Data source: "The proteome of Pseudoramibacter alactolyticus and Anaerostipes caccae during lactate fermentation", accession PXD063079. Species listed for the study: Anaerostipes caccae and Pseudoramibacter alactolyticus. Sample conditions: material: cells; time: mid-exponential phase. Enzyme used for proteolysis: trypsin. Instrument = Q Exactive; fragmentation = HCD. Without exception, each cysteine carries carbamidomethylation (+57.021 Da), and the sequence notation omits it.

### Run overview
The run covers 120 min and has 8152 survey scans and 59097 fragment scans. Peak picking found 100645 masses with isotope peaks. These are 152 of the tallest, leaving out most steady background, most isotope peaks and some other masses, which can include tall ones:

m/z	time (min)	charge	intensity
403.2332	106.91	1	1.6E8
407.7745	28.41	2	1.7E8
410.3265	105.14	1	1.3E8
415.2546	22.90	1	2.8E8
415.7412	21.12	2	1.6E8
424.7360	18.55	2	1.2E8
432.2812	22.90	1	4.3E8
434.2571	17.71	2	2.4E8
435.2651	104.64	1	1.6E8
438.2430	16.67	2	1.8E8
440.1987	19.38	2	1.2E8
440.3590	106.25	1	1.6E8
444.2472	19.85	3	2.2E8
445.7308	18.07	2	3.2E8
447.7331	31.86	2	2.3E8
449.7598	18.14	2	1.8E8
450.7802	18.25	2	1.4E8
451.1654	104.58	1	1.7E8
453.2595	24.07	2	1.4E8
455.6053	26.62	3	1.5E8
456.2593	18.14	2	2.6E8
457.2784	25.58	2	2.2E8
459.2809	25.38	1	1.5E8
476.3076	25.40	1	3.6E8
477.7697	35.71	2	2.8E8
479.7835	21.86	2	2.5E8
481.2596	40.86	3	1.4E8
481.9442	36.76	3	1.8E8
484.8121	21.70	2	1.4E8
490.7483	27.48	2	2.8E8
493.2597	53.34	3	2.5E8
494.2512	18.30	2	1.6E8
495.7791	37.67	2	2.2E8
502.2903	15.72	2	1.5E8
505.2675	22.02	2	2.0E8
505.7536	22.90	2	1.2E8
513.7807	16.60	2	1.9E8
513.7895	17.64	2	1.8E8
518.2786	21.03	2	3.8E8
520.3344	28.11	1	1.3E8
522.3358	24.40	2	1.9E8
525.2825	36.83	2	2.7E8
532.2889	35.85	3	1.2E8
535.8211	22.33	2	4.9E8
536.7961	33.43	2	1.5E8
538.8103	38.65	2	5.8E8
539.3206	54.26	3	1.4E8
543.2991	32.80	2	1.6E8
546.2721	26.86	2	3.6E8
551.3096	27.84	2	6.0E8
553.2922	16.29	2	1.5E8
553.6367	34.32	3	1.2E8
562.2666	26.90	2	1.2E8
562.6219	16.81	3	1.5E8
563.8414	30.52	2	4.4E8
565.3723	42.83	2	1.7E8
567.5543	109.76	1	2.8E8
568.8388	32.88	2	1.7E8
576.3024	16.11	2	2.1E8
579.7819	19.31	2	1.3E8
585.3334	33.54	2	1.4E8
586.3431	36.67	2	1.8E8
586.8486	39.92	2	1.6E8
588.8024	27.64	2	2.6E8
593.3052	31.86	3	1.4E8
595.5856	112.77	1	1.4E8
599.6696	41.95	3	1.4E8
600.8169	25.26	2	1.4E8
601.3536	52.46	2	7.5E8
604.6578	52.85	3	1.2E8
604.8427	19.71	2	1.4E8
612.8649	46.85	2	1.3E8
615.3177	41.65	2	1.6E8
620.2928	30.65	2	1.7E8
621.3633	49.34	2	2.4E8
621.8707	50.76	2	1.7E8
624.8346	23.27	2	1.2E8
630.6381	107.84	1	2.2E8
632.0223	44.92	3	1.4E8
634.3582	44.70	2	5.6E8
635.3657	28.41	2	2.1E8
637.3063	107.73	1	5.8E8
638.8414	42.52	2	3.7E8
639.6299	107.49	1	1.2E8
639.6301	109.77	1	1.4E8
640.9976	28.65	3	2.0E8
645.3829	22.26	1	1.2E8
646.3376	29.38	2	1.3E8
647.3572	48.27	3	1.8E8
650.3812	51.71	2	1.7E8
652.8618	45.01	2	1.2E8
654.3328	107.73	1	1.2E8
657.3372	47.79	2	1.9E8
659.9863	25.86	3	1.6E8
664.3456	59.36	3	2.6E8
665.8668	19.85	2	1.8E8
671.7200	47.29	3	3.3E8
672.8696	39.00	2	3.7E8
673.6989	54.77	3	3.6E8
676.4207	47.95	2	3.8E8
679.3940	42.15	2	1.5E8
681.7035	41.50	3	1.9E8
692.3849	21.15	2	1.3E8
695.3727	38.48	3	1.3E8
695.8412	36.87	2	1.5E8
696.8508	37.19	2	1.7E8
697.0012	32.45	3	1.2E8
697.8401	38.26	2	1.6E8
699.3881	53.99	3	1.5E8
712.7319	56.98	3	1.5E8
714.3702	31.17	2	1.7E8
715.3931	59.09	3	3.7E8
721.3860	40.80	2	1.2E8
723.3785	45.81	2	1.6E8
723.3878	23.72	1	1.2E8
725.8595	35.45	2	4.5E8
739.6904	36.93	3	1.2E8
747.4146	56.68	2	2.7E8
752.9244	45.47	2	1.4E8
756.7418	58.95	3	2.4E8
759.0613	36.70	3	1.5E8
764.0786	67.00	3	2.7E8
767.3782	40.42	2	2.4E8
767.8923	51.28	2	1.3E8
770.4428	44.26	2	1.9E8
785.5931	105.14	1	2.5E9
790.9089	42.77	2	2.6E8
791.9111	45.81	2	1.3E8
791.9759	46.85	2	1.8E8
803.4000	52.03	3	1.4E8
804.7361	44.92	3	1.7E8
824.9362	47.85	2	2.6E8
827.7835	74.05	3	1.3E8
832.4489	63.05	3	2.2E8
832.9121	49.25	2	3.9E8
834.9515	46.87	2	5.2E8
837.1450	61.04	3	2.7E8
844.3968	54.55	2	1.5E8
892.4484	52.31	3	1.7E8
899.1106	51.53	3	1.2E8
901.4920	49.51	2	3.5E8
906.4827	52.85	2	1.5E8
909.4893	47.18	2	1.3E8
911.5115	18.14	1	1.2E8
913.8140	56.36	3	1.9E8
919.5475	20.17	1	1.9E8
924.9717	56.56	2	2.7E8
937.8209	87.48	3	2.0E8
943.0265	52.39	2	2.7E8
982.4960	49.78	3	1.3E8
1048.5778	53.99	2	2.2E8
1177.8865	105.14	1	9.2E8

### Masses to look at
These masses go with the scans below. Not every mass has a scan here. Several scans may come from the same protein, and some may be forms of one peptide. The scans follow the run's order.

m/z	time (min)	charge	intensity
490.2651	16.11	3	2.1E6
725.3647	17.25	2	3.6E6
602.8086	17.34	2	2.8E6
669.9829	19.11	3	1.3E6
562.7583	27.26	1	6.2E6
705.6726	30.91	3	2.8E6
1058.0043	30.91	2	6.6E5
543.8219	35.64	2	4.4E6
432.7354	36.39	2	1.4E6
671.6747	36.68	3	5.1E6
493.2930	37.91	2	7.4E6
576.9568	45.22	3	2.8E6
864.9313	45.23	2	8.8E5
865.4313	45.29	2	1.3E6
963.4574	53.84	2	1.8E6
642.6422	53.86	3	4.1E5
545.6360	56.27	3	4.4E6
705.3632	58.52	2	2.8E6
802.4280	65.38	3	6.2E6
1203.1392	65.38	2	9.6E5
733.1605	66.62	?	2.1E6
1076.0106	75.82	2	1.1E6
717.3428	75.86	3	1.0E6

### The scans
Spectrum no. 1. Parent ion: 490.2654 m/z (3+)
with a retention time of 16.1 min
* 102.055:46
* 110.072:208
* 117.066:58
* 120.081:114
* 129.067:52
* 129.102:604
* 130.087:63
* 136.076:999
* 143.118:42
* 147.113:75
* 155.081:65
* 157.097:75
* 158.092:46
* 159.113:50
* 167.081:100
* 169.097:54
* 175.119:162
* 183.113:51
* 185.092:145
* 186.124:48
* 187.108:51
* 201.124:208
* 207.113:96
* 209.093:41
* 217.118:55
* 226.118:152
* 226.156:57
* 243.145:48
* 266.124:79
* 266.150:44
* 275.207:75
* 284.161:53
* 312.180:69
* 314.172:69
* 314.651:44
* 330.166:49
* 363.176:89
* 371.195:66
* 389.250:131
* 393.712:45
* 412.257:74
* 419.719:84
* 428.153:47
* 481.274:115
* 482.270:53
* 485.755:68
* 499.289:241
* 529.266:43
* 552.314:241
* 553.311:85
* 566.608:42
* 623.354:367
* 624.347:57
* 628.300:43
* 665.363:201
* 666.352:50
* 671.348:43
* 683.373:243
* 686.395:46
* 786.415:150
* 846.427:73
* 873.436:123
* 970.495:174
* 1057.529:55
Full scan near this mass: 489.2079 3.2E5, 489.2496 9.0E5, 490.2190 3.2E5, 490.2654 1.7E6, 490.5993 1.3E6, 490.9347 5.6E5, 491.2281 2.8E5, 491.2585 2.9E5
Match: KPSVSPSYAYNKK (0.99)
Peak identities:
* 102.055:46 "none"
* 110.072:208 "none"
* 117.066:58 "none"
* 120.081:114 "none"
* 129.067:52 "none"
* 129.102:604 "y1-H2O"
* 130.087:63 "y1-NH3"
* 136.076:999 "Imm-Y"
* 143.118:42 "none"
* 147.113:75 "y1"
* 155.081:65 "none"
* 157.097:75 "b3²⁺"
* 158.092:46 "none"
* 159.113:50 "int SV-CO"
* 167.081:100 "int PS-H2O"
* 169.097:54 "int SV-H2O"
* 175.119:162 "none"
* 183.113:51 "none"
* 185.092:145 "int PS"
* 186.124:48 "none"
* 187.108:51 "int SV"
* 201.124:208 "none"
* 207.113:96 "none"
* 209.093:41 "none"
* 217.118:55 "none"
* 226.118:152 "none"
* 226.156:57 "b2"
* 243.145:48 "int NK"
* 266.124:79 "none"
* 266.150:44 "int PSV-H2O"
* 275.207:75 "y2"
* 284.161:53 "int PSV"
* 312.180:69 "y5²⁺"
* 314.172:69 "none"
* 314.651:44 "none"
* 330.166:49 "none"
* 363.176:89 "none"
* 371.195:66 "int PSVS"
* 389.250:131 "y3"
* 393.712:45 "y6²⁺"
* 412.257:74 "b4"
* 419.719:84 "none"
* 428.153:47 "none"
* 481.274:115 "b5-H2O"
* 482.270:53 "none"
* 485.755:68 "y8²⁺"
* 499.289:241 "b5"
* 529.266:43 "y9²⁺"
* 552.314:241 "y4"
* 553.311:85 "none"
* 566.608:42 "none"
* 623.354:367 "y5"
* 624.347:57 "none"
* 628.300:43 "none"
* 665.363:201 "b7-H2O"
* 666.352:50 "b7-NH3"
* 671.348:43 "none"
* 683.373:243 "b7"
* 686.395:46 "none"
* 786.415:150 "y6"
* 846.427:73 "b8"
* 873.436:123 "y7"
* 970.495:174 "y8"
* 1057.529:55 "y9"

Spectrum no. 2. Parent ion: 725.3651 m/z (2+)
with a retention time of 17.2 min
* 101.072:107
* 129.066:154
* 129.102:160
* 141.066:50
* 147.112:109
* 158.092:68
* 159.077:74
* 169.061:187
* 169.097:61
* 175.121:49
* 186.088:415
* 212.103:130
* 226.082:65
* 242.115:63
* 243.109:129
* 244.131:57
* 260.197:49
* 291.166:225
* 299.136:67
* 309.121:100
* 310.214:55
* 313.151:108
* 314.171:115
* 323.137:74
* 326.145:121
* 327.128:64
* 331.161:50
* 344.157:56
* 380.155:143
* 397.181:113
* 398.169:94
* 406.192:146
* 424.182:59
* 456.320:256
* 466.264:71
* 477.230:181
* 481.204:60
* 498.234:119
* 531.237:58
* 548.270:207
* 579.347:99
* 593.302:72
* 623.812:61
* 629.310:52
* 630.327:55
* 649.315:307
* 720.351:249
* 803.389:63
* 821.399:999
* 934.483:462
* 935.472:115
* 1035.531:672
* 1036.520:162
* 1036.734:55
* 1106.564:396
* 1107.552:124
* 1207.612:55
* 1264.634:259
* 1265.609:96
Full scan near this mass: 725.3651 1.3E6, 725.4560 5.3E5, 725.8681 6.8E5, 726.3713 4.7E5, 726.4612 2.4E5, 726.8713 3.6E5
Match: GQGTATITATAADGSK (0.99)
Peak identities:
* 101.072:107 "Imm-Q"
* 129.066:154 "none"
* 129.102:160 "y1-H2O"
* 141.066:50 "int GT-H2O"
* 147.112:109 "y1"
* 158.092:68 "a2"
* 159.077:74 "int GT"
* 169.061:187 "b2-NH3"
* 169.097:61 "none"
* 175.121:49 "none"
* 186.088:415 "b2"
* 212.103:130 "none"
* 226.082:65 "b3-NH3"
* 242.115:63 "none"
* 243.109:129 "b3"
* 244.131:57 "int ATA"
* 260.197:49 "none"
* 291.166:225 "y3"
* 299.136:67 "none"
* 309.121:100 "none"
* 310.214:55 "none"
* 313.151:108 "none"
* 314.171:115 "none"
* 323.137:74 "none"
* 326.145:121 "b4-H2O"
* 327.128:64 "b4-NH3"
* 331.161:50 "int GTAT"
* 344.157:56 "b4"
* 380.155:143 "none"
* 397.181:113 "b5-H2O"
* 398.169:94 "b5-NH3"
* 406.192:146 "y4"
* 424.182:59 "none"
* 456.320:256 "none"
* 466.264:71 "none"
* 477.230:181 "y5"
* 481.204:60 "none"
* 498.234:119 "b6-H2O"
* 531.237:58 "y6-NH3"
* 548.270:207 "y6"
* 579.347:99 "none"
* 593.302:72 "none"
* 623.812:61 "y14-H2O²⁺"
* 629.310:52 "none"
* 630.327:55 "none"
* 649.315:307 "y7"
* 720.351:249 "y8"
* 803.389:63 "y9-H2O"
* 821.399:999 "y9"
* 934.483:462 "y10"
* 935.472:115 "none"
* 1035.531:672 "y11"
* 1036.520:162 "none"
* 1036.734:55 "none"
* 1106.564:396 "y12"
* 1107.552:124 "none"
* 1207.612:55 "y13"
* 1264.634:259 "y14"
* 1265.609:96 "none"

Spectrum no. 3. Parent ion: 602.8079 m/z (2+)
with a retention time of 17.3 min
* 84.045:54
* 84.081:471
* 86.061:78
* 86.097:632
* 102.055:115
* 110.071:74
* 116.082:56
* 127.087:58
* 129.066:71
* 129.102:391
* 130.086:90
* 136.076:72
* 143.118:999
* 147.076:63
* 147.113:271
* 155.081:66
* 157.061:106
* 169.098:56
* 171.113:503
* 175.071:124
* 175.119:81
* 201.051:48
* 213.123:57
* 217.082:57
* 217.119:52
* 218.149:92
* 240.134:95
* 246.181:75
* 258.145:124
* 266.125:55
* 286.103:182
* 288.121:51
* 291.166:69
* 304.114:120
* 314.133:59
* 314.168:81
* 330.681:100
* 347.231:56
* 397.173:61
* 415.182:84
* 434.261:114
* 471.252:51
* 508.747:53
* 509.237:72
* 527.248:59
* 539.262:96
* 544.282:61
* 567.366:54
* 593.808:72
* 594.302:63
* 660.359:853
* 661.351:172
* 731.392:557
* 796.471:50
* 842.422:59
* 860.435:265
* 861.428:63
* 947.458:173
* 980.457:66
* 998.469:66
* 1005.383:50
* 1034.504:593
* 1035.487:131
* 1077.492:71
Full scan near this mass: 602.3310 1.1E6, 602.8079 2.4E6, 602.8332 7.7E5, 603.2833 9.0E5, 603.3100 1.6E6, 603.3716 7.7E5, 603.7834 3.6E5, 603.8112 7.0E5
Match: GLSSEAPESTVK (0.99)
Peak identities:
* 84.045:54 "Imm-E-H2O"
* 84.081:471 "Imm-K-NH3"
* 86.061:78 "none"
* 86.097:632 "Imm-L/I"
* 102.055:115 "Imm-E"
* 110.071:74 "none"
* 116.082:56 "none"
* 127.087:58 "none"
* 129.066:71 "none"
* 129.102:391 "y1-H2O"
* 130.086:90 "y1-NH3"
* 136.076:72 "none"
* 143.118:999 "a2"
* 147.076:63 "int SS-CO"
* 147.113:271 "y1"
* 155.081:66 "none"
* 157.061:106 "int SS-H2O"
* 169.098:56 "int AP"
* 171.113:503 "b2"
* 175.071:124 "int SS"
* 175.119:81 "none"
* 201.051:48 "none"
* 213.123:57 "none"
* 217.082:57 "int SE"
* 217.119:52 "none"
* 218.149:92 "none"
* 240.134:95 "b3-H2O"
* 246.181:75 "y2"
* 258.145:124 "b3"
* 266.125:55 "none"
* 286.103:182 "int SSE-H2O"
* 288.121:51 "int SEA"
* 291.166:69 "none"
* 304.114:120 "int SSE"
* 314.133:59 "int PES"
* 314.168:81 "none"
* 330.681:100 "y6²⁺"
* 347.231:56 "y3"
* 397.173:61 "none"
* 415.182:84 "int PEST"
* 434.261:114 "y4"
* 471.252:51 "none"
* 508.747:53 "y10-H2O²⁺"
* 509.237:72 "y10-NH3²⁺"
* 527.248:59 "b6-H2O"
* 539.262:96 "none"
* 544.282:61 "none"
* 567.366:54 "none"
* 593.808:72 "none"
* 594.302:63 "none"
* 660.359:853 "y6"
* 661.351:172 "none"
* 731.392:557 "y7"
* 796.471:50 "none"
* 842.422:59 "y8-H2O"
* 860.435:265 "y8"
* 861.428:63 "none"
* 947.458:173 "none"
* 980.457:66 "none"
* 998.469:66 "none"
* 1005.383:50 "none"
* 1034.504:593 "y10"
* 1035.487:131 "none"
* 1077.492:71 "none"

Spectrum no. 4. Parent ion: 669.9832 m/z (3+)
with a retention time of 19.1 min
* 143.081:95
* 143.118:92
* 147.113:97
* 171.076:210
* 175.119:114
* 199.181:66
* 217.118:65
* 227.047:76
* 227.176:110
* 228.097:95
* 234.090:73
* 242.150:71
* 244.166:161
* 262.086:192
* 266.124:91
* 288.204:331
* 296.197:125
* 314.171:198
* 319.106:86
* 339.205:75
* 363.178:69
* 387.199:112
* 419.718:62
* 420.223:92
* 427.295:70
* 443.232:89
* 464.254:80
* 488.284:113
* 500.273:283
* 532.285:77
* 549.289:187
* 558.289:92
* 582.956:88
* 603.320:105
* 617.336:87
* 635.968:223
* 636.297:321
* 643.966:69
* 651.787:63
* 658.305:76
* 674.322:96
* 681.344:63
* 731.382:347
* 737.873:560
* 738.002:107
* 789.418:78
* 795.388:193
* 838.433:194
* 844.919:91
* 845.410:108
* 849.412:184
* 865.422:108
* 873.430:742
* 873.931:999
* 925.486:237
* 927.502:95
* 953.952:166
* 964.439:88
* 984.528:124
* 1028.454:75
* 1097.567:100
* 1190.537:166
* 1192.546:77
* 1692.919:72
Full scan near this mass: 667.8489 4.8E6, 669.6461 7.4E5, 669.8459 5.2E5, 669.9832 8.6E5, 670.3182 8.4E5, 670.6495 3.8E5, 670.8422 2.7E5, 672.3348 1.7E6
Match: TCGVDKRPEDMTEAEIR picked at isotope +1 (0.99)
Peak identities:
* 143.081:95 "none"
* 143.118:92 "none"
* 147.113:97 "none"
* 171.076:210 "none"
* 175.119:114 "y1"
* 199.181:66 "none"
* 217.118:65 "none"
* 227.047:76 "none"
* 227.176:110 "none"
* 228.097:95 "none"
* 234.090:73 "a2"
* 242.150:71 "none"
* 244.166:161 "none"
* 262.086:192 "b2"
* 266.124:91 "none"
* 288.204:331 "y2"
* 296.197:125 "none"
* 314.171:198 "int AEI"
* 319.106:86 "b3"
* 339.205:75 "none"
* 363.178:69 "none"
* 387.199:112 "none"
* 419.718:62 "none"
* 420.223:92 "none"
* 427.295:70 "none"
* 443.232:89 "none"
* 464.254:80 "none"
* 488.284:113 "y4"
* 500.273:283 "none"
* 532.285:77 "none"
* 549.289:187 "none"
* 558.289:92 "none"
* 582.956:88 "none"
* 603.320:105 "none"
* 617.336:87 "none"
* 635.968:223 "y16³⁺"
* 636.297:321 "y16³⁺ iso1"
* 643.966:69 "none"
* 651.787:63 "none"
* 658.305:76 "none"
* 674.322:96 "none"
* 681.344:63 "none"
* 731.382:347 "none"
* 737.873:560 "y12²⁺"
* 738.002:107 "none"
* 789.418:78 "none"
* 795.388:193 "y13²⁺"
* 838.433:194 "none"
* 844.919:91 "y14²⁺"
* 845.410:108 "none"
* 849.412:184 "y7"
* 865.422:108 "none"
* 873.430:742 "y15²⁺"
* 873.931:999 "y15²⁺ iso1"
* 925.486:237 "none"
* 927.502:95 "none"
* 953.952:166 "none"
* 964.439:88 "y8"
* 984.528:124 "none"
* 1028.454:75 "none"
* 1097.567:100 "none"
* 1190.537:166 "y10"
* 1192.546:77 "none"
* 1692.919:72 "none"

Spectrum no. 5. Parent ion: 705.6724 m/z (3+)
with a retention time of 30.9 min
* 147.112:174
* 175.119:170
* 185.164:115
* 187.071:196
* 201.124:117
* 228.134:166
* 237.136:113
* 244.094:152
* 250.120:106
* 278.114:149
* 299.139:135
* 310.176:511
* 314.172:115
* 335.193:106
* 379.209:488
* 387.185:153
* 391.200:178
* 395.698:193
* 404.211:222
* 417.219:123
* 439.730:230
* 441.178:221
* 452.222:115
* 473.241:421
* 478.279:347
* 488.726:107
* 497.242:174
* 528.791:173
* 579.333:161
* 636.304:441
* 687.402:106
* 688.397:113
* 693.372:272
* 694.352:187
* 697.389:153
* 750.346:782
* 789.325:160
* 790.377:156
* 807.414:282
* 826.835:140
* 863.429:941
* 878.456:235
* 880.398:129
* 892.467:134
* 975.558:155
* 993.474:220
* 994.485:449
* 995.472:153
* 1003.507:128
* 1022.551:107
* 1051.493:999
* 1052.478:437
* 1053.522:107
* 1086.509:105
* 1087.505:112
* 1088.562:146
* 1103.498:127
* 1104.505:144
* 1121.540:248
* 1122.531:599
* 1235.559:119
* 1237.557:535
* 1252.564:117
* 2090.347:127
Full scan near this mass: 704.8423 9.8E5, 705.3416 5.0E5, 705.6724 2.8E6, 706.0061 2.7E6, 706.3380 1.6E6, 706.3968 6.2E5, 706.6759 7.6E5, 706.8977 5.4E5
Match: LQHVTNNADAGMINYYYK (0.99)
Peak identities:
* 147.112:174 "y1"
* 175.119:170 "none"
* 185.164:115 "none"
* 187.071:196 "int AD"
* 201.124:117 "int VT"
* 228.134:166 "int IN"
* 237.136:113 "int HV"
* 244.094:152 "int DAG"
* 250.120:106 "int NY-CO"
* 278.114:149 "int NY"
* 299.139:135 "none"
* 310.176:511 "y2"
* 314.172:115 "none"
* 335.193:106 "none"
* 379.209:488 "b3"
* 387.185:153 "none"
* 391.200:178 "int INY"
* 395.698:193 "b7-NH3²⁺"
* 404.211:222 "b7²⁺"
* 417.219:123 "none"
* 439.730:230 "b8²⁺"
* 441.178:221 "int NYY"
* 452.222:115 "int HVTN"
* 473.241:421 "y3"
* 478.279:347 "b4"
* 488.726:107 "b9-NH3²⁺"
* 497.242:174 "b9²⁺"
* 528.791:173 "none"
* 579.333:161 "b5"
* 636.304:441 "y4"
* 687.402:106 "none"
* 688.397:113 "none"
* 693.372:272 "b6"
* 694.352:187 "none"
* 697.389:153 "none"
* 750.346:782 "y5"
* 789.325:160 "none"
* 790.377:156 "b7-NH3"
* 807.414:282 "b7"
* 826.835:140 "none"
* 863.429:941 "y6"
* 878.456:235 "b8"
* 880.398:129 "none"
* 892.467:134 "none"
* 975.558:155 "none"
* 993.474:220 "b9"
* 994.485:449 "y7"
* 995.472:153 "none"
* 1003.507:128 "none"
* 1022.551:107 "none"
* 1051.493:999 "y8"
* 1052.478:437 "none"
* 1053.522:107 "none"
* 1086.509:105 "none"
* 1087.505:112 "none"
* 1088.562:146 "none"
* 1103.498:127 "none"
* 1104.505:144 "b11-NH3"
* 1121.540:248 "b11"
* 1122.531:599 "y9"
* 1235.559:119 "b12-NH3"
* 1237.557:535 "y10"
* 1252.564:117 "b12"
* 2090.347:127 "none"

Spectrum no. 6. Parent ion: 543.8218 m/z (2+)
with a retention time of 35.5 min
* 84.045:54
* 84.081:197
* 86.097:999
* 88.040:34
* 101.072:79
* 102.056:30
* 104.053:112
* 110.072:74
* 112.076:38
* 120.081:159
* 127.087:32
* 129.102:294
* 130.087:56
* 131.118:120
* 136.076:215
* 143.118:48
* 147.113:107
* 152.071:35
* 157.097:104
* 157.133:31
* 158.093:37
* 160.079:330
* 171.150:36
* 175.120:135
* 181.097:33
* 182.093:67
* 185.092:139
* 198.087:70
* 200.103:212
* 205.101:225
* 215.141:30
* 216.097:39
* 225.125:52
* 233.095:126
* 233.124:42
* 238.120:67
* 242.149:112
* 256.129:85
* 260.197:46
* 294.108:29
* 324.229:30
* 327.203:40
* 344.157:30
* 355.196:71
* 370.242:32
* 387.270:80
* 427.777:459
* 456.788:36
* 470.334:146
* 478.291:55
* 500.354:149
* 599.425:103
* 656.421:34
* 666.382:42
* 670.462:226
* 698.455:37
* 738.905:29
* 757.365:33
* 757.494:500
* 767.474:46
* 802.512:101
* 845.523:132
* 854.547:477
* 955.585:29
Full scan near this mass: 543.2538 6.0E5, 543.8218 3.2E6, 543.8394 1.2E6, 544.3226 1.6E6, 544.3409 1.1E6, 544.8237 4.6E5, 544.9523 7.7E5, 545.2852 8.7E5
Match: MTPSAVLVIR (0.99)
Peak identities:
* 84.045:54 "none"
* 84.081:197 "none"
* 86.097:999 "Imm-L/I"
* 88.040:34 "none"
* 101.072:79 "none"
* 102.056:30 "none"
* 104.053:112 "Imm-M"
* 110.072:74 "none"
* 112.076:38 "none"
* 120.081:159 "none"
* 127.087:32 "none"
* 129.102:294 "none"
* 130.087:56 "none"
* 131.118:120 "none"
* 136.076:215 "none"
* 143.118:48 "none"
* 147.113:107 "none"
* 152.071:35 "none"
* 157.097:104 "int PS-CO"
* 157.133:31 "none"
* 158.093:37 "y1-NH3"
* 160.079:330 "none"
* 171.150:36 "none"
* 175.120:135 "y1"
* 181.097:33 "none"
* 182.093:67 "none"
* 185.092:139 "int PS"
* 198.087:70 "none"
* 200.103:212 "none"
* 205.101:225 "a2"
* 215.141:30 "none"
* 216.097:39 "none"
* 225.125:52 "none"
* 233.095:126 "b2"
* 233.124:42 "none"
* 238.120:67 "int PSA-H2O"
* 242.149:112 "none"
* 256.129:85 "int PSA"
* 260.197:46 "none"
* 294.108:29 "none"
* 324.229:30 "none"
* 327.203:40 "none"
* 344.157:30 "none"
* 355.196:71 "int PSAV"
* 370.242:32 "y3-NH3"
* 387.270:80 "y3"
* 427.777:459 "y8²⁺"
* 456.788:36 "none"
* 470.334:146 "none"
* 478.291:55 "none"
* 500.354:149 "y4"
* 599.425:103 "y5"
* 656.421:34 "none"
* 666.382:42 "none"
* 670.462:226 "y6"
* 698.455:37 "none"
* 738.905:29 "none"
* 757.365:33 "none"
* 757.494:500 "y7"
* 767.474:46 "none"
* 802.512:101 "none"
* 845.523:132 "none"
* 854.547:477 "y8"
* 955.585:29 "none"

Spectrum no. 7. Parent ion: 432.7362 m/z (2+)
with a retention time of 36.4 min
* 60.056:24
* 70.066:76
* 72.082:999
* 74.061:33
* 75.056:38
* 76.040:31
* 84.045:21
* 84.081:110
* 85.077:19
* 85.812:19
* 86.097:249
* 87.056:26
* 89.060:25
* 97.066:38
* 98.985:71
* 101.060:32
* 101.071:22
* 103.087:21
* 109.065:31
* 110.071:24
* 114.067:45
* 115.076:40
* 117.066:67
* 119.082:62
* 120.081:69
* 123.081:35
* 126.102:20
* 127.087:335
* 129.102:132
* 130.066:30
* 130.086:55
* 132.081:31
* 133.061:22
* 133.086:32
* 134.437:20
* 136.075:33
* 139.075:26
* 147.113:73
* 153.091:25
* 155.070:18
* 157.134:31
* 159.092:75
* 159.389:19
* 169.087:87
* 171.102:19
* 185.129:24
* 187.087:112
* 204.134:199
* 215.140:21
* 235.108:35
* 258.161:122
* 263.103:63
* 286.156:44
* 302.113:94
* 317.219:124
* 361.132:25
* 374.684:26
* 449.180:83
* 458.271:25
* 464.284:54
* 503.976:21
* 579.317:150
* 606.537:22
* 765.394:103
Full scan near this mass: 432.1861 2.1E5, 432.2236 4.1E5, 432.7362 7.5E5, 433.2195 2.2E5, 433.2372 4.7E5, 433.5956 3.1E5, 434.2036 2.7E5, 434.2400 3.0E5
Match: VWDFIGK (0.99)
Peak identities:
* 60.056:24 "none"
* 70.066:76 "none"
* 72.082:999 "Imm-V"
* 74.061:33 "none"
* 75.056:38 "none"
* 76.040:31 "none"
* 84.045:21 "none"
* 84.081:110 "Imm-K-NH3"
* 85.077:19 "none"
* 85.812:19 "none"
* 86.097:249 "Imm-L/I"
* 87.056:26 "none"
* 89.060:25 "none"
* 97.066:38 "none"
* 98.985:71 "none"
* 101.060:32 "none"
* 101.071:22 "none"
* 103.087:21 "none"
* 109.065:31 "none"
* 110.071:24 "none"
* 114.067:45 "none"
* 115.076:40 "none"
* 117.066:67 "none"
* 119.082:62 "none"
* 120.081:69 "Imm-F"
* 123.081:35 "none"
* 126.102:20 "none"
* 127.087:335 "none"
* 129.102:132 "y1-H2O"
* 130.066:30 "none"
* 130.086:55 "y1-NH3"
* 132.081:31 "none"
* 133.061:22 "none"
* 133.086:32 "none"
* 134.437:20 "none"
* 136.075:33 "none"
* 139.075:26 "none"
* 147.113:73 "y1"
* 153.091:25 "none"
* 155.070:18 "none"
* 157.134:31 "none"
* 159.092:75 "Imm-W"
* 159.389:19 "none"
* 169.087:87 "none"
* 171.102:19 "none"
* 185.129:24 "none"
* 187.087:112 "none"
* 204.134:199 "y2"
* 215.140:21 "none"
* 235.108:35 "int DF-CO"
* 258.161:122 "a2"
* 263.103:63 "int DF"
* 286.156:44 "b2"
* 302.113:94 "int WD"
* 317.219:124 "y3"
* 361.132:25 "none"
* 374.684:26 "y6-NH3²⁺"
* 449.180:83 "int WDF"
* 458.271:25 "none"
* 464.284:54 "y4"
* 503.976:21 "none"
* 579.317:150 "y5"
* 606.537:22 "none"
* 765.394:103 "y6"

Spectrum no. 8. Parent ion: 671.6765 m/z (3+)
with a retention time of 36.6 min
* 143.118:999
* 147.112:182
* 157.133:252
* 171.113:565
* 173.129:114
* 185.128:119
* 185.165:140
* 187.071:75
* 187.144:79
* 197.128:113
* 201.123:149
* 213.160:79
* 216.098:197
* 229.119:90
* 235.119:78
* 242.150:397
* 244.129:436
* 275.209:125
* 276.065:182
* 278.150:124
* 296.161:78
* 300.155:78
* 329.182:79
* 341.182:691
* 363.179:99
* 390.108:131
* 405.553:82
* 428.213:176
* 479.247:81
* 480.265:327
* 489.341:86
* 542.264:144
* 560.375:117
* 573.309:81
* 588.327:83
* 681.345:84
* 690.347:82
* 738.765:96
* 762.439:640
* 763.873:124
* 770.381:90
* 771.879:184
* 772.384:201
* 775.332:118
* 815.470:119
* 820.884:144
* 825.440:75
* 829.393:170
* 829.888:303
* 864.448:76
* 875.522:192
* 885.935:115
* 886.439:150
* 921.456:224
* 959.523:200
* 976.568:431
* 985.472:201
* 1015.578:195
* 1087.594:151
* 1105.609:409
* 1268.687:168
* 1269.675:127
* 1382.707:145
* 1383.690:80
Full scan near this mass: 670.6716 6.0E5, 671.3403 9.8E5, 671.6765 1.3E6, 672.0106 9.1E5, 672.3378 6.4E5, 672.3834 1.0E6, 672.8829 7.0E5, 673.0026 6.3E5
Match: GIALDCNYETISDATLKK picked at isotope +1 (0.99)
Peak identities:
* 143.118:999 "a2"
* 147.112:182 "y1"
* 157.133:252 "int IA-CO"
* 171.113:565 "b2"
* 173.129:114 "int IS-CO"
* 185.128:119 "int IA"
* 185.165:140 "none"
* 187.071:75 "int DA"
* 187.144:79 "none"
* 197.128:113 "none"
* 201.123:149 "int IS"
* 213.160:79 "none"
* 216.098:197 "none"
* 229.119:90 "int LD"
* 235.119:78 "none"
* 242.150:397 "b3"
* 244.129:436 "none"
* 275.209:125 "y2"
* 276.065:182 "int DC"
* 278.150:124 "none"
* 296.161:78 "none"
* 300.155:78 "int ALD"
* 329.182:79 "none"
* 341.182:691 "none"
* 363.179:99 "none"
* 390.108:131 "int DCN"
* 405.553:82 "none"
* 428.213:176 "none"
* 479.247:81 "none"
* 480.265:327 "none"
* 489.341:86 "y4"
* 542.264:144 "none"
* 560.375:117 "y5"
* 573.309:81 "none"
* 588.327:83 "none"
* 681.345:84 "none"
* 690.347:82 "none"
* 738.765:96 "none"
* 762.439:640 "y7"
* 763.873:124 "none"
* 770.381:90 "none"
* 771.879:184 "y13²⁺"
* 772.384:201 "y13²⁺ iso1"
* 775.332:118 "none"
* 815.470:119 "none"
* 820.884:144 "y14-NH3²⁺"
* 825.440:75 "none"
* 829.393:170 "y14²⁺"
* 829.888:303 "y14²⁺ iso1"
* 864.448:76 "none"
* 875.522:192 "y8"
* 885.935:115 "y15²⁺"
* 886.439:150 "y15²⁺ iso1"
* 921.456:224 "y16²⁺"
* 959.523:200 "none"
* 976.568:431 "y9"
* 985.472:201 "none"
* 1015.578:195 "none"
* 1087.594:151 "y10-H2O"
* 1105.609:409 "y10"
* 1268.687:168 "y11"
* 1269.675:127 "none"
* 1382.707:145 "y12"
* 1383.690:80 "none"

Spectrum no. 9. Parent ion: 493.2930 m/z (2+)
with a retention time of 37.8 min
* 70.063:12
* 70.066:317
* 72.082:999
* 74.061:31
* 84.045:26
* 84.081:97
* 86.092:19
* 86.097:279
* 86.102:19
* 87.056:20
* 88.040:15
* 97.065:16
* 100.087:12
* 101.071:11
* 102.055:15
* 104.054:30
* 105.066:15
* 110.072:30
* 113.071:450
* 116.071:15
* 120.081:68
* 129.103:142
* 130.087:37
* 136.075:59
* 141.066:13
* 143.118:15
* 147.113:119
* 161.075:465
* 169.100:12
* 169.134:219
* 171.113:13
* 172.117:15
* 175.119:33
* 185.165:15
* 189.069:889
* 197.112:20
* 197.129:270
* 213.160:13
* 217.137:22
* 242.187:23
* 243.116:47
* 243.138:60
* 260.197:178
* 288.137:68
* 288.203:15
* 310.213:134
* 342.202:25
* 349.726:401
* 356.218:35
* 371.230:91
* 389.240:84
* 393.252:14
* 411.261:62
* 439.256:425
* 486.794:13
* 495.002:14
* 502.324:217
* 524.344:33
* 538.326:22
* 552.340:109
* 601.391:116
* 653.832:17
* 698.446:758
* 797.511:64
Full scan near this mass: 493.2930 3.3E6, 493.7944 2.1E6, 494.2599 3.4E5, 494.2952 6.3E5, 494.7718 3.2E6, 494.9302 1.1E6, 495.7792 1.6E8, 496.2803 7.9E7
Match: GMVPVIEIK (0.99)
Peak identities:
* 70.063:12 "none"
* 70.066:317 "Imm-P"
* 72.082:999 "Imm-V"
* 74.061:31 "none"
* 84.045:26 "Imm-E-H2O"
* 84.081:97 "Imm-K-NH3"
* 86.092:19 "none"
* 86.097:279 "Imm-L/I"
* 86.102:19 "none"
* 87.056:20 "none"
* 88.040:15 "none"
* 97.065:16 "none"
* 100.087:12 "none"
* 101.071:11 "none"
* 102.055:15 "Imm-E"
* 104.054:30 "Imm-M"
* 105.066:15 "none"
* 110.072:30 "none"
* 113.071:450 "none"
* 116.071:15 "none"
* 120.081:68 "none"
* 129.103:142 "y1-H2O"
* 130.087:37 "y1-NH3"
* 136.075:59 "none"
* 141.066:13 "none"
* 143.118:15 "none"
* 147.113:119 "y1"
* 161.075:465 "a2"
* 169.100:12 "none"
* 169.134:219 "int VP-CO"
* 171.113:13 "none"
* 172.117:15 "none"
* 175.119:33 "none"
* 185.165:15 "int VI-CO"
* 189.069:889 "b2"
* 197.112:20 "none"
* 197.129:270 "int VP"
* 213.160:13 "int VI"
* 217.137:22 "none"
* 242.187:23 "y2-H2O"
* 243.116:47 "none"
* 243.138:60 "none"
* 260.197:178 "y2"
* 288.137:68 "b3"
* 288.203:15 "none"
* 310.213:134 "int PVI"
* 342.202:25 "int VIE"
* 349.726:401 "y6²⁺"
* 356.218:35 "int IEI"
* 371.230:91 "y3-H2O"
* 389.240:84 "y3"
* 393.252:14 "none"
* 411.261:62 "none"
* 439.256:425 "int PVIE"
* 486.794:13 "none"
* 495.002:14 "none"
* 502.324:217 "y4"
* 524.344:33 "none"
* 538.326:22 "none"
* 552.340:109 "int PVIEI"
* 601.391:116 "y5"
* 653.832:17 "none"
* 698.446:758 "y6"
* 797.511:64 "y7"

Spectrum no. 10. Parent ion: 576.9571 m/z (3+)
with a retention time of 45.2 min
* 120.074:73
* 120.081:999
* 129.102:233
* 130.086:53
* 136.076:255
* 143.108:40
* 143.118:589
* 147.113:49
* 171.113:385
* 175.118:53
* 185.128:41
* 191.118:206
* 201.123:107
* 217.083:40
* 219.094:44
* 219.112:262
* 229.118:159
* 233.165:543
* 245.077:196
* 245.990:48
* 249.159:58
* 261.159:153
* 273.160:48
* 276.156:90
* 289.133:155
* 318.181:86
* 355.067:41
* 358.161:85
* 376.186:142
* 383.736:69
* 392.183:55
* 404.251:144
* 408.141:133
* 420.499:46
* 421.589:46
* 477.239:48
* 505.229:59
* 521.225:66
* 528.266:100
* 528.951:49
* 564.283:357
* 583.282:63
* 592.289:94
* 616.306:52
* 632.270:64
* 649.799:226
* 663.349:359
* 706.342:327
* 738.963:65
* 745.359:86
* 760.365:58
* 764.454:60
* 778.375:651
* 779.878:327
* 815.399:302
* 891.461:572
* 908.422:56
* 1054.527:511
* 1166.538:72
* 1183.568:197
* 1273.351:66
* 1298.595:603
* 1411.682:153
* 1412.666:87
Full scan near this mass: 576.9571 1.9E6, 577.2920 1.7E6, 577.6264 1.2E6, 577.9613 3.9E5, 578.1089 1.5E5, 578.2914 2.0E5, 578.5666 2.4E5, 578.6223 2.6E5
Match: VAFLDEYLDVCKEK (0.99)
Peak identities:
* 120.074:73 "none"
* 120.081:999 "Imm-F"
* 129.102:233 "y1-H2O"
* 130.086:53 "y1-NH3"
* 136.076:255 "Imm-Y"
* 143.108:40 "none"
* 143.118:589 "a2"
* 147.113:49 "y1"
* 171.113:385 "b2"
* 175.118:53 "none"
* 185.128:41 "none"
* 191.118:206 "int AF-CO"
* 201.123:107 "int LD-CO"
* 217.083:40 "int DE-CO"
* 219.094:44 "none"
* 219.112:262 "int AF"
* 229.118:159 "int LD"
* 233.165:543 "int FL-CO"
* 245.077:196 "int DE"
* 245.990:48 "none"
* 249.159:58 "none"
* 261.159:153 "int FL"
* 273.160:48 "none"
* 276.156:90 "y2"
* 289.133:155 "int CK"
* 318.181:86 "b3"
* 355.067:41 "none"
* 358.161:85 "int LDE"
* 376.186:142 "int FLD"
* 383.736:69 "none"
* 392.183:55 "int YLD"
* 404.251:144 "y3"
* 408.141:133 "int DEY"
* 420.499:46 "none"
* 421.589:46 "none"
* 477.239:48 "none"
* 505.229:59 "int FLDE"
* 521.225:66 "int LDEY"
* 528.266:100 "none"
* 528.951:49 "none"
* 564.283:357 "y4"
* 583.282:63 "y9-H2O²⁺"
* 592.289:94 "y9²⁺"
* 616.306:52 "none"
* 632.270:64 "none"
* 649.799:226 "y10²⁺"
* 663.349:359 "y5"
* 706.342:327 "y11²⁺"
* 738.963:65 "none"
* 745.359:86 "none"
* 760.365:58 "y6-H2O"
* 764.454:60 "none"
* 778.375:651 "y6"
* 779.878:327 "y12²⁺"
* 815.399:302 "y13²⁺"
* 891.461:572 "y7"
* 908.422:56 "none"
* 1054.527:511 "y8"
* 1166.538:72 "y9-NH3"
* 1183.568:197 "y9"
* 1273.351:66 "none"
* 1298.595:603 "y10"
* 1411.682:153 "y11"
* 1412.666:87 "none"

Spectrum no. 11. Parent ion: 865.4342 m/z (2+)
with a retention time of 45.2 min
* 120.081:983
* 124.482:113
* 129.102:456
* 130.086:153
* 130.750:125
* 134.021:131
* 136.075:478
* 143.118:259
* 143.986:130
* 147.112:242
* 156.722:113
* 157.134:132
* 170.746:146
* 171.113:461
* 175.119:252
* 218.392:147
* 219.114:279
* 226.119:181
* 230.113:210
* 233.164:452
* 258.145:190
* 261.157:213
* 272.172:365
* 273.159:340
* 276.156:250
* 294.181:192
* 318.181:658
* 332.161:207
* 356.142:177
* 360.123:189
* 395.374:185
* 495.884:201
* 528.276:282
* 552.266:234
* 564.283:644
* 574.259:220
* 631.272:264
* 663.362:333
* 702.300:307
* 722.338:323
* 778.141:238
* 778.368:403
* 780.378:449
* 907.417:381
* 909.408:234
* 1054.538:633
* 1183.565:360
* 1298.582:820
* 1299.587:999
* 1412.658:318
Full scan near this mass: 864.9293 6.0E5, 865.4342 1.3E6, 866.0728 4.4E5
Match: VAFLDEYLDVCKEK picked at isotope +1 (0.99)
Peak identities:
* 120.081:983 "Imm-F"
* 124.482:113 "none"
* 129.102:456 "y1-H2O"
* 130.086:153 "y1-NH3"
* 130.750:125 "none"
* 134.021:131 "none"
* 136.075:478 "Imm-Y"
* 143.118:259 "a2"
* 143.986:130 "none"
* 147.112:242 "y1"
* 156.722:113 "none"
* 157.134:132 "none"
* 170.746:146 "none"
* 171.113:461 "b2"
* 175.119:252 "none"
* 218.392:147 "none"
* 219.114:279 "int AF"
* 226.119:181 "none"
* 230.113:210 "none"
* 233.164:452 "int FL-CO"
* 258.145:190 "y2-H2O"
* 261.157:213 "int FL"
* 272.172:365 "none"
* 273.159:340 "none"
* 276.156:250 "y2"
* 294.181:192 "none"
* 318.181:658 "b3"
* 332.161:207 "none"
* 356.142:177 "none"
* 360.123:189 "none"
* 395.374:185 "none"
* 495.884:201 "none"
* 528.276:282 "b5-H2O"
* 552.266:234 "none"
* 564.283:644 "y4"
* 574.259:220 "none"
* 631.272:264 "none"
* 663.362:333 "y5"
* 702.300:307 "none"
* 722.338:323 "none"
* 778.141:238 "none"
* 778.368:403 "y6"
* 780.378:449 "none"
* 907.417:381 "none"
* 909.408:234 "none"
* 1054.538:633 "y8"
* 1183.565:360 "y9"
* 1298.582:820 "y10"
* 1299.587:999 "y10 iso1"
* 1412.658:318 "none"

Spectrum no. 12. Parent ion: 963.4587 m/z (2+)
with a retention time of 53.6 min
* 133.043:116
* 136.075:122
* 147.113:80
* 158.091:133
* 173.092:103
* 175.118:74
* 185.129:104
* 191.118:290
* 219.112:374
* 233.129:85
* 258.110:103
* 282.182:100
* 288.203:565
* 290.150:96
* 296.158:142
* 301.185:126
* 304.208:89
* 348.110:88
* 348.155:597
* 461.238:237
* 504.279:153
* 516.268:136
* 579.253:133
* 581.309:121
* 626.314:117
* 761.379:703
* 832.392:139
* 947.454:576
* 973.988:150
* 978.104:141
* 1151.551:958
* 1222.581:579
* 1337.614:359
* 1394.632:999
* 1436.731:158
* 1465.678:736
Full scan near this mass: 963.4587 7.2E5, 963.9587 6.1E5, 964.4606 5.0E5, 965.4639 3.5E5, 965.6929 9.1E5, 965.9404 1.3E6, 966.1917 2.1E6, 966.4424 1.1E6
Match: AFELAGDAGFWGAETDIR (0.99)
Peak identities:
* 133.043:116 "none"
* 136.075:122 "none"
* 147.113:80 "none"
* 158.091:133 "y1-NH3"
* 173.092:103 "none"
* 175.118:74 "y1"
* 185.129:104 "int LA"
* 191.118:290 "a2"
* 219.112:374 "b2"
* 233.129:85 "none"
* 258.110:103 "int GAE"
* 282.182:100 "none"
* 288.203:565 "y2"
* 290.150:96 "none"
* 296.158:142 "none"
* 301.185:126 "none"
* 304.208:89 "none"
* 348.110:88 "none"
* 348.155:597 "b3"
* 461.238:237 "b4"
* 504.279:153 "y4"
* 516.268:136 "none"
* 579.253:133 "none"
* 581.309:121 "none"
* 626.314:117 "none"
* 761.379:703 "y7"
* 832.392:139 "b9"
* 947.454:576 "y8"
* 973.988:150 "none"
* 978.104:141 "none"
* 1151.551:958 "y10"
* 1222.581:579 "y11"
* 1337.614:359 "y12"
* 1394.632:999 "y13"
* 1436.731:158 "none"
* 1465.678:736 "y14"

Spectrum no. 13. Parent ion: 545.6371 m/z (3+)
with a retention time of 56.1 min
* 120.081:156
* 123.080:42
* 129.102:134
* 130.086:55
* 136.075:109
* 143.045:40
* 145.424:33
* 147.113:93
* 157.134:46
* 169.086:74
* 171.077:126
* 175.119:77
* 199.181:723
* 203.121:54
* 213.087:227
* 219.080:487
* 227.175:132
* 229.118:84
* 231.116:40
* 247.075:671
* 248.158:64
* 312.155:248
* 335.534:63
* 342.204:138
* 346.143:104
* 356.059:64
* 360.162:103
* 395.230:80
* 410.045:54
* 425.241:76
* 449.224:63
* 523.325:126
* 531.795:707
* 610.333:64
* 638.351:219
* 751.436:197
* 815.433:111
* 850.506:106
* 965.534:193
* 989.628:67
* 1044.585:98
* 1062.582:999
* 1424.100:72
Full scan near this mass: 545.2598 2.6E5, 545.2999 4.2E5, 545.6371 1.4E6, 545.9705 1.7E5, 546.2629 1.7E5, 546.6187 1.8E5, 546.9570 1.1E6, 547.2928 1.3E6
Match: LLDMVPDVIDKFTK picked at isotope +1 (0.99)
Peak identities:
* 120.081:156 "Imm-F"
* 123.080:42 "none"
* 129.102:134 "y1-H2O"
* 130.086:55 "y1-NH3"
* 136.075:109 "none"
* 143.045:40 "none"
* 145.424:33 "none"
* 147.113:93 "y1"
* 157.134:46 "none"
* 169.086:74 "none"
* 171.077:126 "none"
* 175.119:77 "none"
* 199.181:723 "a2"
* 203.121:54 "int MV-CO"
* 213.087:227 "int PD"
* 219.080:487 "int DM-CO"
* 227.175:132 "b2"
* 229.118:84 "int LD"
* 231.116:40 "int MV"
* 247.075:671 "int DM"
* 248.158:64 "y2"
* 312.155:248 "int VPD"
* 335.534:63 "none"
* 342.204:138 "b3"
* 346.143:104 "int DMV"
* 356.059:64 "none"
* 360.162:103 "int LDM"
* 395.230:80 "y3"
* 410.045:54 "none"
* 425.241:76 "int PDVI"
* 449.224:63 "none"
* 523.325:126 "y4"
* 531.795:707 "y9²⁺"
* 610.333:64 "none"
* 638.351:219 "y5"
* 751.436:197 "y6"
* 815.433:111 "none"
* 850.506:106 "y7"
* 965.534:193 "y8"
* 989.628:67 "none"
* 1044.585:98 "y9-H2O"
* 1062.582:999 "y9"
* 1424.100:72 "none"

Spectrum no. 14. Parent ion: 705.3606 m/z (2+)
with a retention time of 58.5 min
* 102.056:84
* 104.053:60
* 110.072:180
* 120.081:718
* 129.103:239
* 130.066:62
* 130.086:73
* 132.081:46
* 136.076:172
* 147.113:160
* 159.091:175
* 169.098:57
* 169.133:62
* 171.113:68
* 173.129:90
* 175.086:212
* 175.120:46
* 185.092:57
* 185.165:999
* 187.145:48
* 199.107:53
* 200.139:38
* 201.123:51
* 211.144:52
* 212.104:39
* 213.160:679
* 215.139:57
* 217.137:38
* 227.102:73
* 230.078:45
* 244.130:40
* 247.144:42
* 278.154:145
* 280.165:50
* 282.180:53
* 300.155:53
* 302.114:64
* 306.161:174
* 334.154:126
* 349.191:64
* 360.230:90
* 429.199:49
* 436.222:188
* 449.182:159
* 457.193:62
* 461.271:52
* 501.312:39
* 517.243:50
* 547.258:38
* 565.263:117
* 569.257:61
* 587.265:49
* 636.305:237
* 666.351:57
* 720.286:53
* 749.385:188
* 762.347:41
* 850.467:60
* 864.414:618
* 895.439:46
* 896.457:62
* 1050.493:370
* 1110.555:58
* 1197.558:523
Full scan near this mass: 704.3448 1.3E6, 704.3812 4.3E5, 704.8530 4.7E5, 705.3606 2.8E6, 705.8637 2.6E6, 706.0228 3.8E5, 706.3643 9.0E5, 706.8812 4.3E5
Match: IVFWDLAESAMK (0.99)
Peak identities:
* 102.056:84 "Imm-E"
* 104.053:60 "Imm-M"
* 110.072:180 "none"
* 120.081:718 "Imm-F"
* 129.103:239 "y1-H2O"
* 130.066:62 "none"
* 130.086:73 "y1-NH3"
* 132.081:46 "none"
* 136.076:172 "none"
* 147.113:160 "y1"
* 159.091:175 "Imm-W"
* 169.098:57 "none"
* 169.133:62 "none"
* 171.113:68 "none"
* 173.129:90 "none"
* 175.086:212 "none"
* 175.120:46 "none"
* 185.092:57 "none"
* 185.165:999 "a2"
* 187.145:48 "none"
* 199.107:53 "none"
* 200.139:38 "none"
* 201.123:51 "none"
* 211.144:52 "none"
* 212.104:39 "none"
* 213.160:679 "b2"
* 215.139:57 "none"
* 217.137:38 "none"
* 227.102:73 "none"
* 230.078:45 "none"
* 244.130:40 "none"
* 247.144:42 "int VF"
* 278.154:145 "y2"
* 280.165:50 "none"
* 282.180:53 "none"
* 300.155:53 "int DLA"
* 302.114:64 "int WD"
* 306.161:174 "int FW-CO"
* 334.154:126 "int FW"
* 349.191:64 "y3"
* 360.230:90 "b3"
* 429.199:49 "int DLAE"
* 436.222:188 "y4"
* 449.182:159 "int FWD"
* 457.193:62 "none"
* 461.271:52 "none"
* 501.312:39 "none"
* 517.243:50 "y9-NH3²⁺"
* 547.258:38 "y5-H2O"
* 565.263:117 "y5"
* 569.257:61 "none"
* 587.265:49 "none"
* 636.305:237 "y6"
* 666.351:57 "none"
* 720.286:53 "none"
* 749.385:188 "y7"
* 762.347:41 "none"
* 850.467:60 "none"
* 864.414:618 "y8"
* 895.439:46 "none"
* 896.457:62 "none"
* 1050.493:370 "y9"
* 1110.555:58 "none"
* 1197.558:523 "y10"

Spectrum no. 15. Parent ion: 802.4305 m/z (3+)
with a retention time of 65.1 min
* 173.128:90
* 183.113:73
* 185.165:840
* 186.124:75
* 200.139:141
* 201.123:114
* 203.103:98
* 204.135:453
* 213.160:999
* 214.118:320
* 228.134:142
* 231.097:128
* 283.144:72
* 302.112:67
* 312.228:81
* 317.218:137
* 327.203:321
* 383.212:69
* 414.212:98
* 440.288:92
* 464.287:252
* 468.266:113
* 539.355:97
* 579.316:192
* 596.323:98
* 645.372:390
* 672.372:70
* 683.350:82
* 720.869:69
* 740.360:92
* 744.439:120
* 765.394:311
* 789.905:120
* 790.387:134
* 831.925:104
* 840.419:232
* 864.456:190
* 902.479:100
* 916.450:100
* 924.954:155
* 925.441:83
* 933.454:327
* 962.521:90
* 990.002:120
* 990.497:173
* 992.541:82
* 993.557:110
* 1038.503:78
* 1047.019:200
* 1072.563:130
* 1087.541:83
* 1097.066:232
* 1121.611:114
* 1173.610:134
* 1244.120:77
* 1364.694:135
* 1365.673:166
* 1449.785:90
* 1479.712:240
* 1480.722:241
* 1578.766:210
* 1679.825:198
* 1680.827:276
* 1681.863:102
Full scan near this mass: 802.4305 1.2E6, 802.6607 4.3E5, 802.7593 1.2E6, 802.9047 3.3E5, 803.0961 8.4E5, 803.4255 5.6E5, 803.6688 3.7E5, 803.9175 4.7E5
Match: VLVNLWTVDNEEKVWDFIGK picked at isotope +1 (0.99)
Peak identities:
* 173.128:90 "int TV-CO"
* 183.113:73 "int TV-H2O"
* 185.165:840 "a2"
* 186.124:75 "y2-H2O"
* 200.139:141 "int NL-CO"
* 201.123:114 "int TV"
* 203.103:98 "none"
* 204.135:453 "y2"
* 213.160:999 "b2"
* 214.118:320 "int VN"
* 228.134:142 "int NL"
* 231.097:128 "none"
* 283.144:72 "none"
* 302.112:67 "int WD"
* 312.228:81 "b3"
* 317.218:137 "y3"
* 327.203:321 "int LVN"
* 383.212:69 "none"
* 414.212:98 "int NLW"
* 440.288:92 "int LVNL"
* 464.287:252 "y4"
* 468.266:113 "none"
* 539.355:97 "b5"
* 579.316:192 "y5"
* 596.323:98 "none"
* 645.372:390 "none"
* 672.372:70 "none"
* 683.350:82 "none"
* 720.869:69 "none"
* 740.360:92 "y12²⁺"
* 744.439:120 "none"
* 765.394:311 "y6"
* 789.905:120 "none"
* 790.387:134 "none"
* 831.925:104 "none"
* 840.419:232 "y14²⁺"
* 864.456:190 "y7"
* 902.479:100 "none"
* 916.450:100 "none"
* 924.954:155 "y15-NH3²⁺"
* 925.441:83 "none"
* 933.454:327 "y15²⁺"
* 962.521:90 "none"
* 990.002:120 "y16²⁺"
* 990.497:173 "y16²⁺ iso1"
* 992.541:82 "none"
* 993.557:110 "none"
* 1038.503:78 "y17-NH3²⁺"
* 1047.019:200 "y17²⁺"
* 1072.563:130 "none"
* 1087.541:83 "y18-H2O²⁺"
* 1097.066:232 "none"
* 1121.611:114 "y9"
* 1173.610:134 "none"
* 1244.120:77 "none"
* 1364.694:135 "y11"
* 1365.673:166 "none"
* 1449.785:90 "none"
* 1479.712:240 "y12"
* 1480.722:241 "y12 iso1"
* 1578.766:210 "y13"
* 1679.825:198 "y14"
* 1680.827:276 "y14 iso1"
* 1681.863:102 "none"

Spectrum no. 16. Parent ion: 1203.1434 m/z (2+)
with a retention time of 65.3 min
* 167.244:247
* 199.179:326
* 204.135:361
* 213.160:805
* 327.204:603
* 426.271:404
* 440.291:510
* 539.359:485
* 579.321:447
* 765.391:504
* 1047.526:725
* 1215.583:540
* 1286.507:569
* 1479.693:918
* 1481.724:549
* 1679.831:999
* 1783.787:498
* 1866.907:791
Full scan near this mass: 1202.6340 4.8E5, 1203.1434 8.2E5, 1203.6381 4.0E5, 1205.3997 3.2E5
Match: VLVNLWTVDNEEKVWDFIGK picked at isotope +1 (0.90)
Peak identities:
* 167.244:247 "none"
* 199.179:326 "none"
* 204.135:361 "y2"
* 213.160:805 "b2"
* 327.204:603 "int LVN"
* 426.271:404 "b4"
* 440.291:510 "none"
* 539.359:485 "b5"
* 579.321:447 "y5"
* 765.391:504 "y6"
* 1047.526:725 "none"
* 1215.583:540 "none"
* 1286.507:569 "none"
* 1479.693:918 "y12"
* 1481.724:549 "none"
* 1679.831:999 "y14"
* 1783.787:498 "none"
* 1866.907:791 "none"

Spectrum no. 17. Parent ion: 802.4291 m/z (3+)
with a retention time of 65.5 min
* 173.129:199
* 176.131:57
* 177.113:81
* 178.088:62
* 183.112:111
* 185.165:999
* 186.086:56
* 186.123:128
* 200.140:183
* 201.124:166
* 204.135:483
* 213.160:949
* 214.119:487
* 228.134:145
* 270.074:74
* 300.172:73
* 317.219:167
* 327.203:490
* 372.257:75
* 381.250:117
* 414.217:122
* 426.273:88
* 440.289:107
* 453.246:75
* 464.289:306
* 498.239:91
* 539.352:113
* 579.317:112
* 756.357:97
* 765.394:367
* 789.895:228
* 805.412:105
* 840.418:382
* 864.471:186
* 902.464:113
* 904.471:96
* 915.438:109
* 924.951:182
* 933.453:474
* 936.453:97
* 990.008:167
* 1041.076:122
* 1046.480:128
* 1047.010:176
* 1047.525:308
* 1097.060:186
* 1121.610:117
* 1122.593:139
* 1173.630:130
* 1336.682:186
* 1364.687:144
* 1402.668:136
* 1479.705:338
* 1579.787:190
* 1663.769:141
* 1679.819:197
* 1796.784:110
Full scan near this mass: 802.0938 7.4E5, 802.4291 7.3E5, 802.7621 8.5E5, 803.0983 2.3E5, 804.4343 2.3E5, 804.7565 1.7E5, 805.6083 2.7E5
Match: VLVNLWTVDNEEKVWDFIGK picked at isotope +1 (0.99)
Peak identities:
* 173.129:199 "int TV-CO"
* 176.131:57 "none"
* 177.113:81 "none"
* 178.088:62 "none"
* 183.112:111 "int TV-H2O"
* 185.165:999 "a2"
* 186.086:56 "none"
* 186.123:128 "y2-H2O"
* 200.140:183 "int NL-CO"
* 201.124:166 "int TV"
* 204.135:483 "y2"
* 213.160:949 "b2"
* 214.119:487 "int VN"
* 228.134:145 "int NL"
* 270.074:74 "none"
* 300.172:73 "int LW"
* 317.219:167 "y3"
* 327.203:490 "int LVN"
* 372.257:75 "none"
* 381.250:117 "none"
* 414.217:122 "int NLW"
* 426.273:88 "b4"
* 440.289:107 "int LVNL"
* 453.246:75 "none"
* 464.289:306 "y4"
* 498.239:91 "none"
* 539.352:113 "b5"
* 579.317:112 "y5"
* 756.357:97 "none"
* 765.394:367 "y6"
* 789.895:228 "y13²⁺"
* 805.412:105 "none"
* 840.418:382 "y14²⁺"
* 864.471:186 "y7"
* 902.464:113 "none"
* 904.471:96 "b15-H2O²⁺"
* 915.438:109 "none"
* 924.951:182 "y15-NH3²⁺"
* 933.453:474 "y15²⁺"
* 936.453:97 "none"
* 990.008:167 "y16²⁺"
* 1041.076:122 "none"
* 1046.480:128 "none"
* 1047.010:176 "y17²⁺"
* 1047.525:308 "none"
* 1097.060:186 "none"
* 1121.610:117 "y9"
* 1122.593:139 "none"
* 1173.630:130 "none"
* 1336.682:186 "none"
* 1364.687:144 "y11"
* 1402.668:136 "none"
* 1479.705:338 "y12"
* 1579.787:190 "none"
* 1663.769:141 "none"
* 1679.819:197 "y14"
* 1796.784:110 "none"

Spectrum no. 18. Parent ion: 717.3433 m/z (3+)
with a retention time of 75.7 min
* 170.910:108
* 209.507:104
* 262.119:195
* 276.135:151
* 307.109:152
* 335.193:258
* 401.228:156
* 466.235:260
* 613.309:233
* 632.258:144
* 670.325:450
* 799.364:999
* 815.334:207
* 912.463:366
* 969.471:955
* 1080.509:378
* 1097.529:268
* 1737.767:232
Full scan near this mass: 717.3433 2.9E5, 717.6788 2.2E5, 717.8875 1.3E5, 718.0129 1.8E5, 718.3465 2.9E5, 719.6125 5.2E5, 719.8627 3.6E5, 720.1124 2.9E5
Match: FNETVDSLFQGIEGFMTSK (0.99)
Peak identities:
* 170.910:108 "none"
* 209.507:104 "none"
* 262.119:195 "b2"
* 276.135:151 "int FQ"
* 307.109:152 "none"
* 335.193:258 "y3"
* 401.228:156 "none"
* 466.235:260 "y4"
* 613.309:233 "y5"
* 632.258:144 "none"
* 670.325:450 "y6"
* 799.364:999 "y7"
* 815.334:207 "none"
* 912.463:366 "y8"
* 969.471:955 "y9"
* 1080.509:378 "y10-NH3"
* 1097.529:268 "y10"
* 1737.767:232 "none"

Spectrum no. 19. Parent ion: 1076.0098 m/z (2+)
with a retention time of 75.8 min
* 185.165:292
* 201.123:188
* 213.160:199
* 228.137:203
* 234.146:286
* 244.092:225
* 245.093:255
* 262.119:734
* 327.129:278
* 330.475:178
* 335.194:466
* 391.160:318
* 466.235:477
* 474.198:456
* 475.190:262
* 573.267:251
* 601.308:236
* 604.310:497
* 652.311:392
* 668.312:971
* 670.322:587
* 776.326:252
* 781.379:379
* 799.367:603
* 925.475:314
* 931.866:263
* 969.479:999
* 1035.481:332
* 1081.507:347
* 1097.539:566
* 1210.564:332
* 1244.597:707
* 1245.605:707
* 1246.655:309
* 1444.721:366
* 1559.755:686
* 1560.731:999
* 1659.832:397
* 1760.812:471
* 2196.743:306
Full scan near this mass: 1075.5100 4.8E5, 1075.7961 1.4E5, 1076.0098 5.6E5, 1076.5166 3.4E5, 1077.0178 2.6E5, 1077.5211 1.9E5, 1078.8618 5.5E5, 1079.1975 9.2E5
Match: FNETVDSLFQGIEGFMTSK picked at isotope +1 (0.99)
Peak identities:
* 185.165:292 "none"
* 201.123:188 "int TV"
* 213.160:199 "none"
* 228.137:203 "none"
* 234.146:286 "y2"
* 244.092:225 "int NE"
* 245.093:255 "b2-NH3"
* 262.119:734 "b2"
* 327.129:278 "none"
* 330.475:178 "none"
* 335.194:466 "y3"
* 391.160:318 "b3"
* 466.235:477 "y4"
* 474.198:456 "b4-H2O"
* 475.190:262 "b4-NH3"
* 573.267:251 "b5-H2O"
* 601.308:236 "none"
* 604.310:497 "none"
* 652.311:392 "y6-H2O"
* 668.312:971 "none"
* 670.322:587 "y6"
* 776.326:252 "none"
* 781.379:379 "none"
* 799.367:603 "y7"
* 925.475:314 "none"
* 931.866:263 "none"
* 969.479:999 "y9"
* 1035.481:332 "b9-H2O"
* 1081.507:347 "none"
* 1097.539:566 "y10"
* 1210.564:332 "none"
* 1244.597:707 "y11"
* 1245.605:707 "y11 iso1"
* 1246.655:309 "none"
* 1444.721:366 "y13"
* 1559.755:686 "y14"
* 1560.731:999 "none"
* 1659.832:397 "none"
* 1760.812:471 "none"
* 2196.743:306 "none"

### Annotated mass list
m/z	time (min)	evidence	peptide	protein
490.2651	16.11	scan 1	KPSVSPSYAYNKK	Bacterial group 2 Ig-like protein (B0M9B0)
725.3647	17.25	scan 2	GQGTATITATAADGSK	Bacterial group 2 Ig-like protein (B0M9B0)
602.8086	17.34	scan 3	GLSSEAPESTVK	Bacterial group 2 Ig-like protein (B0M9B0)
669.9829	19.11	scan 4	TCGVDKRPEDMTEAEIR picked at isotope +1	Bacterial group 2 Ig-like protein (B0M9B0)
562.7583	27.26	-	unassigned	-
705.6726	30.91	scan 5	LQHVTNNADAGMINYYYK	Bacterial group 2 Ig-like protein (B0M9B0)
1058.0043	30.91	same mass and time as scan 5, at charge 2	LQHVTNNADAGMINYYYK	Bacterial group 2 Ig-like protein (B0M9B0)
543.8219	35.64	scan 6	MTPSAVLVIR	Sporulation protein YtfJ (B0M9Z5)
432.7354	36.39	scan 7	VWDFIGK	Bacterial group 2 Ig-like protein (B0M9B0)
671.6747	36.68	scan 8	GIALDCNYETISDATLKK picked at isotope +1	Bacterial group 2 Ig-like protein (B0M9B0)
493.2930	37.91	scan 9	GMVPVIEIK	Bacterial group 2 Ig-like protein (B0M9B0)
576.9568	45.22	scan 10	VAFLDEYLDVCKEK	Bacterial group 2 Ig-like protein (B0M9B0)
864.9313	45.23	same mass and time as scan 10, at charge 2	VAFLDEYLDVCKEK	Bacterial group 2 Ig-like protein (B0M9B0)
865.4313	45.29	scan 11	VAFLDEYLDVCKEK picked at isotope +1	Bacterial group 2 Ig-like protein (B0M9B0)
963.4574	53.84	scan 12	AFELAGDAGFWGAETDIR	Bacterial group 2 Ig-like protein (B0M9B0)
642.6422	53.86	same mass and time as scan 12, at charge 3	AFELAGDAGFWGAETDIR	Bacterial group 2 Ig-like protein (B0M9B0)
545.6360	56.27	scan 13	LLDMVPDVIDKFTK picked at isotope +1	Sporulation protein YtfJ (B0M9Z5)
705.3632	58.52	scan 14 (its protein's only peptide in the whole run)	IVFWDLAESAMK	Uncharacterized protein (B0MAX5) (rests on one peptide)
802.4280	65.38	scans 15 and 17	VLVNLWTVDNEEKVWDFIGK picked at isotope +1	Bacterial group 2 Ig-like protein (B0M9B0)
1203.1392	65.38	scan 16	VLVNLWTVDNEEKVWDFIGK picked at isotope +1	Bacterial group 2 Ig-like protein (B0M9B0)
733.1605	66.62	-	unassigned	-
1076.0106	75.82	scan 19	FNETVDSLFQGIEGFMTSK picked at isotope +1	Sporulation protein YtfJ (B0M9Z5)
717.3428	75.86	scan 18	FNETVDSLFQGIEGFMTSK	Sporulation protein YtfJ (B0M9Z5)

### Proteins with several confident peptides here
- Scans 1, 2, 3, 4, 5, 7, 8, 9, 10, 11, 12, 15, 16 and 17: 11 peptides of Bacterial group 2 Ig-like protein (ANACAC_00212, B0M9B0, Anaerostipes caccae). These scans cover residues 140-152, 175-190, 215-244, 262-278, 300-322, 385-402, 404-421 and 427-446 of its 458 residues.
- Scans 6, 13, 18 and 19: 3 peptides of Sporulation protein YtfJ (ANACAC_00368, B0M9Z5, Anaerostipes caccae). These scans cover residues 6-24, 69-78 and 96-109 of its 125 residues.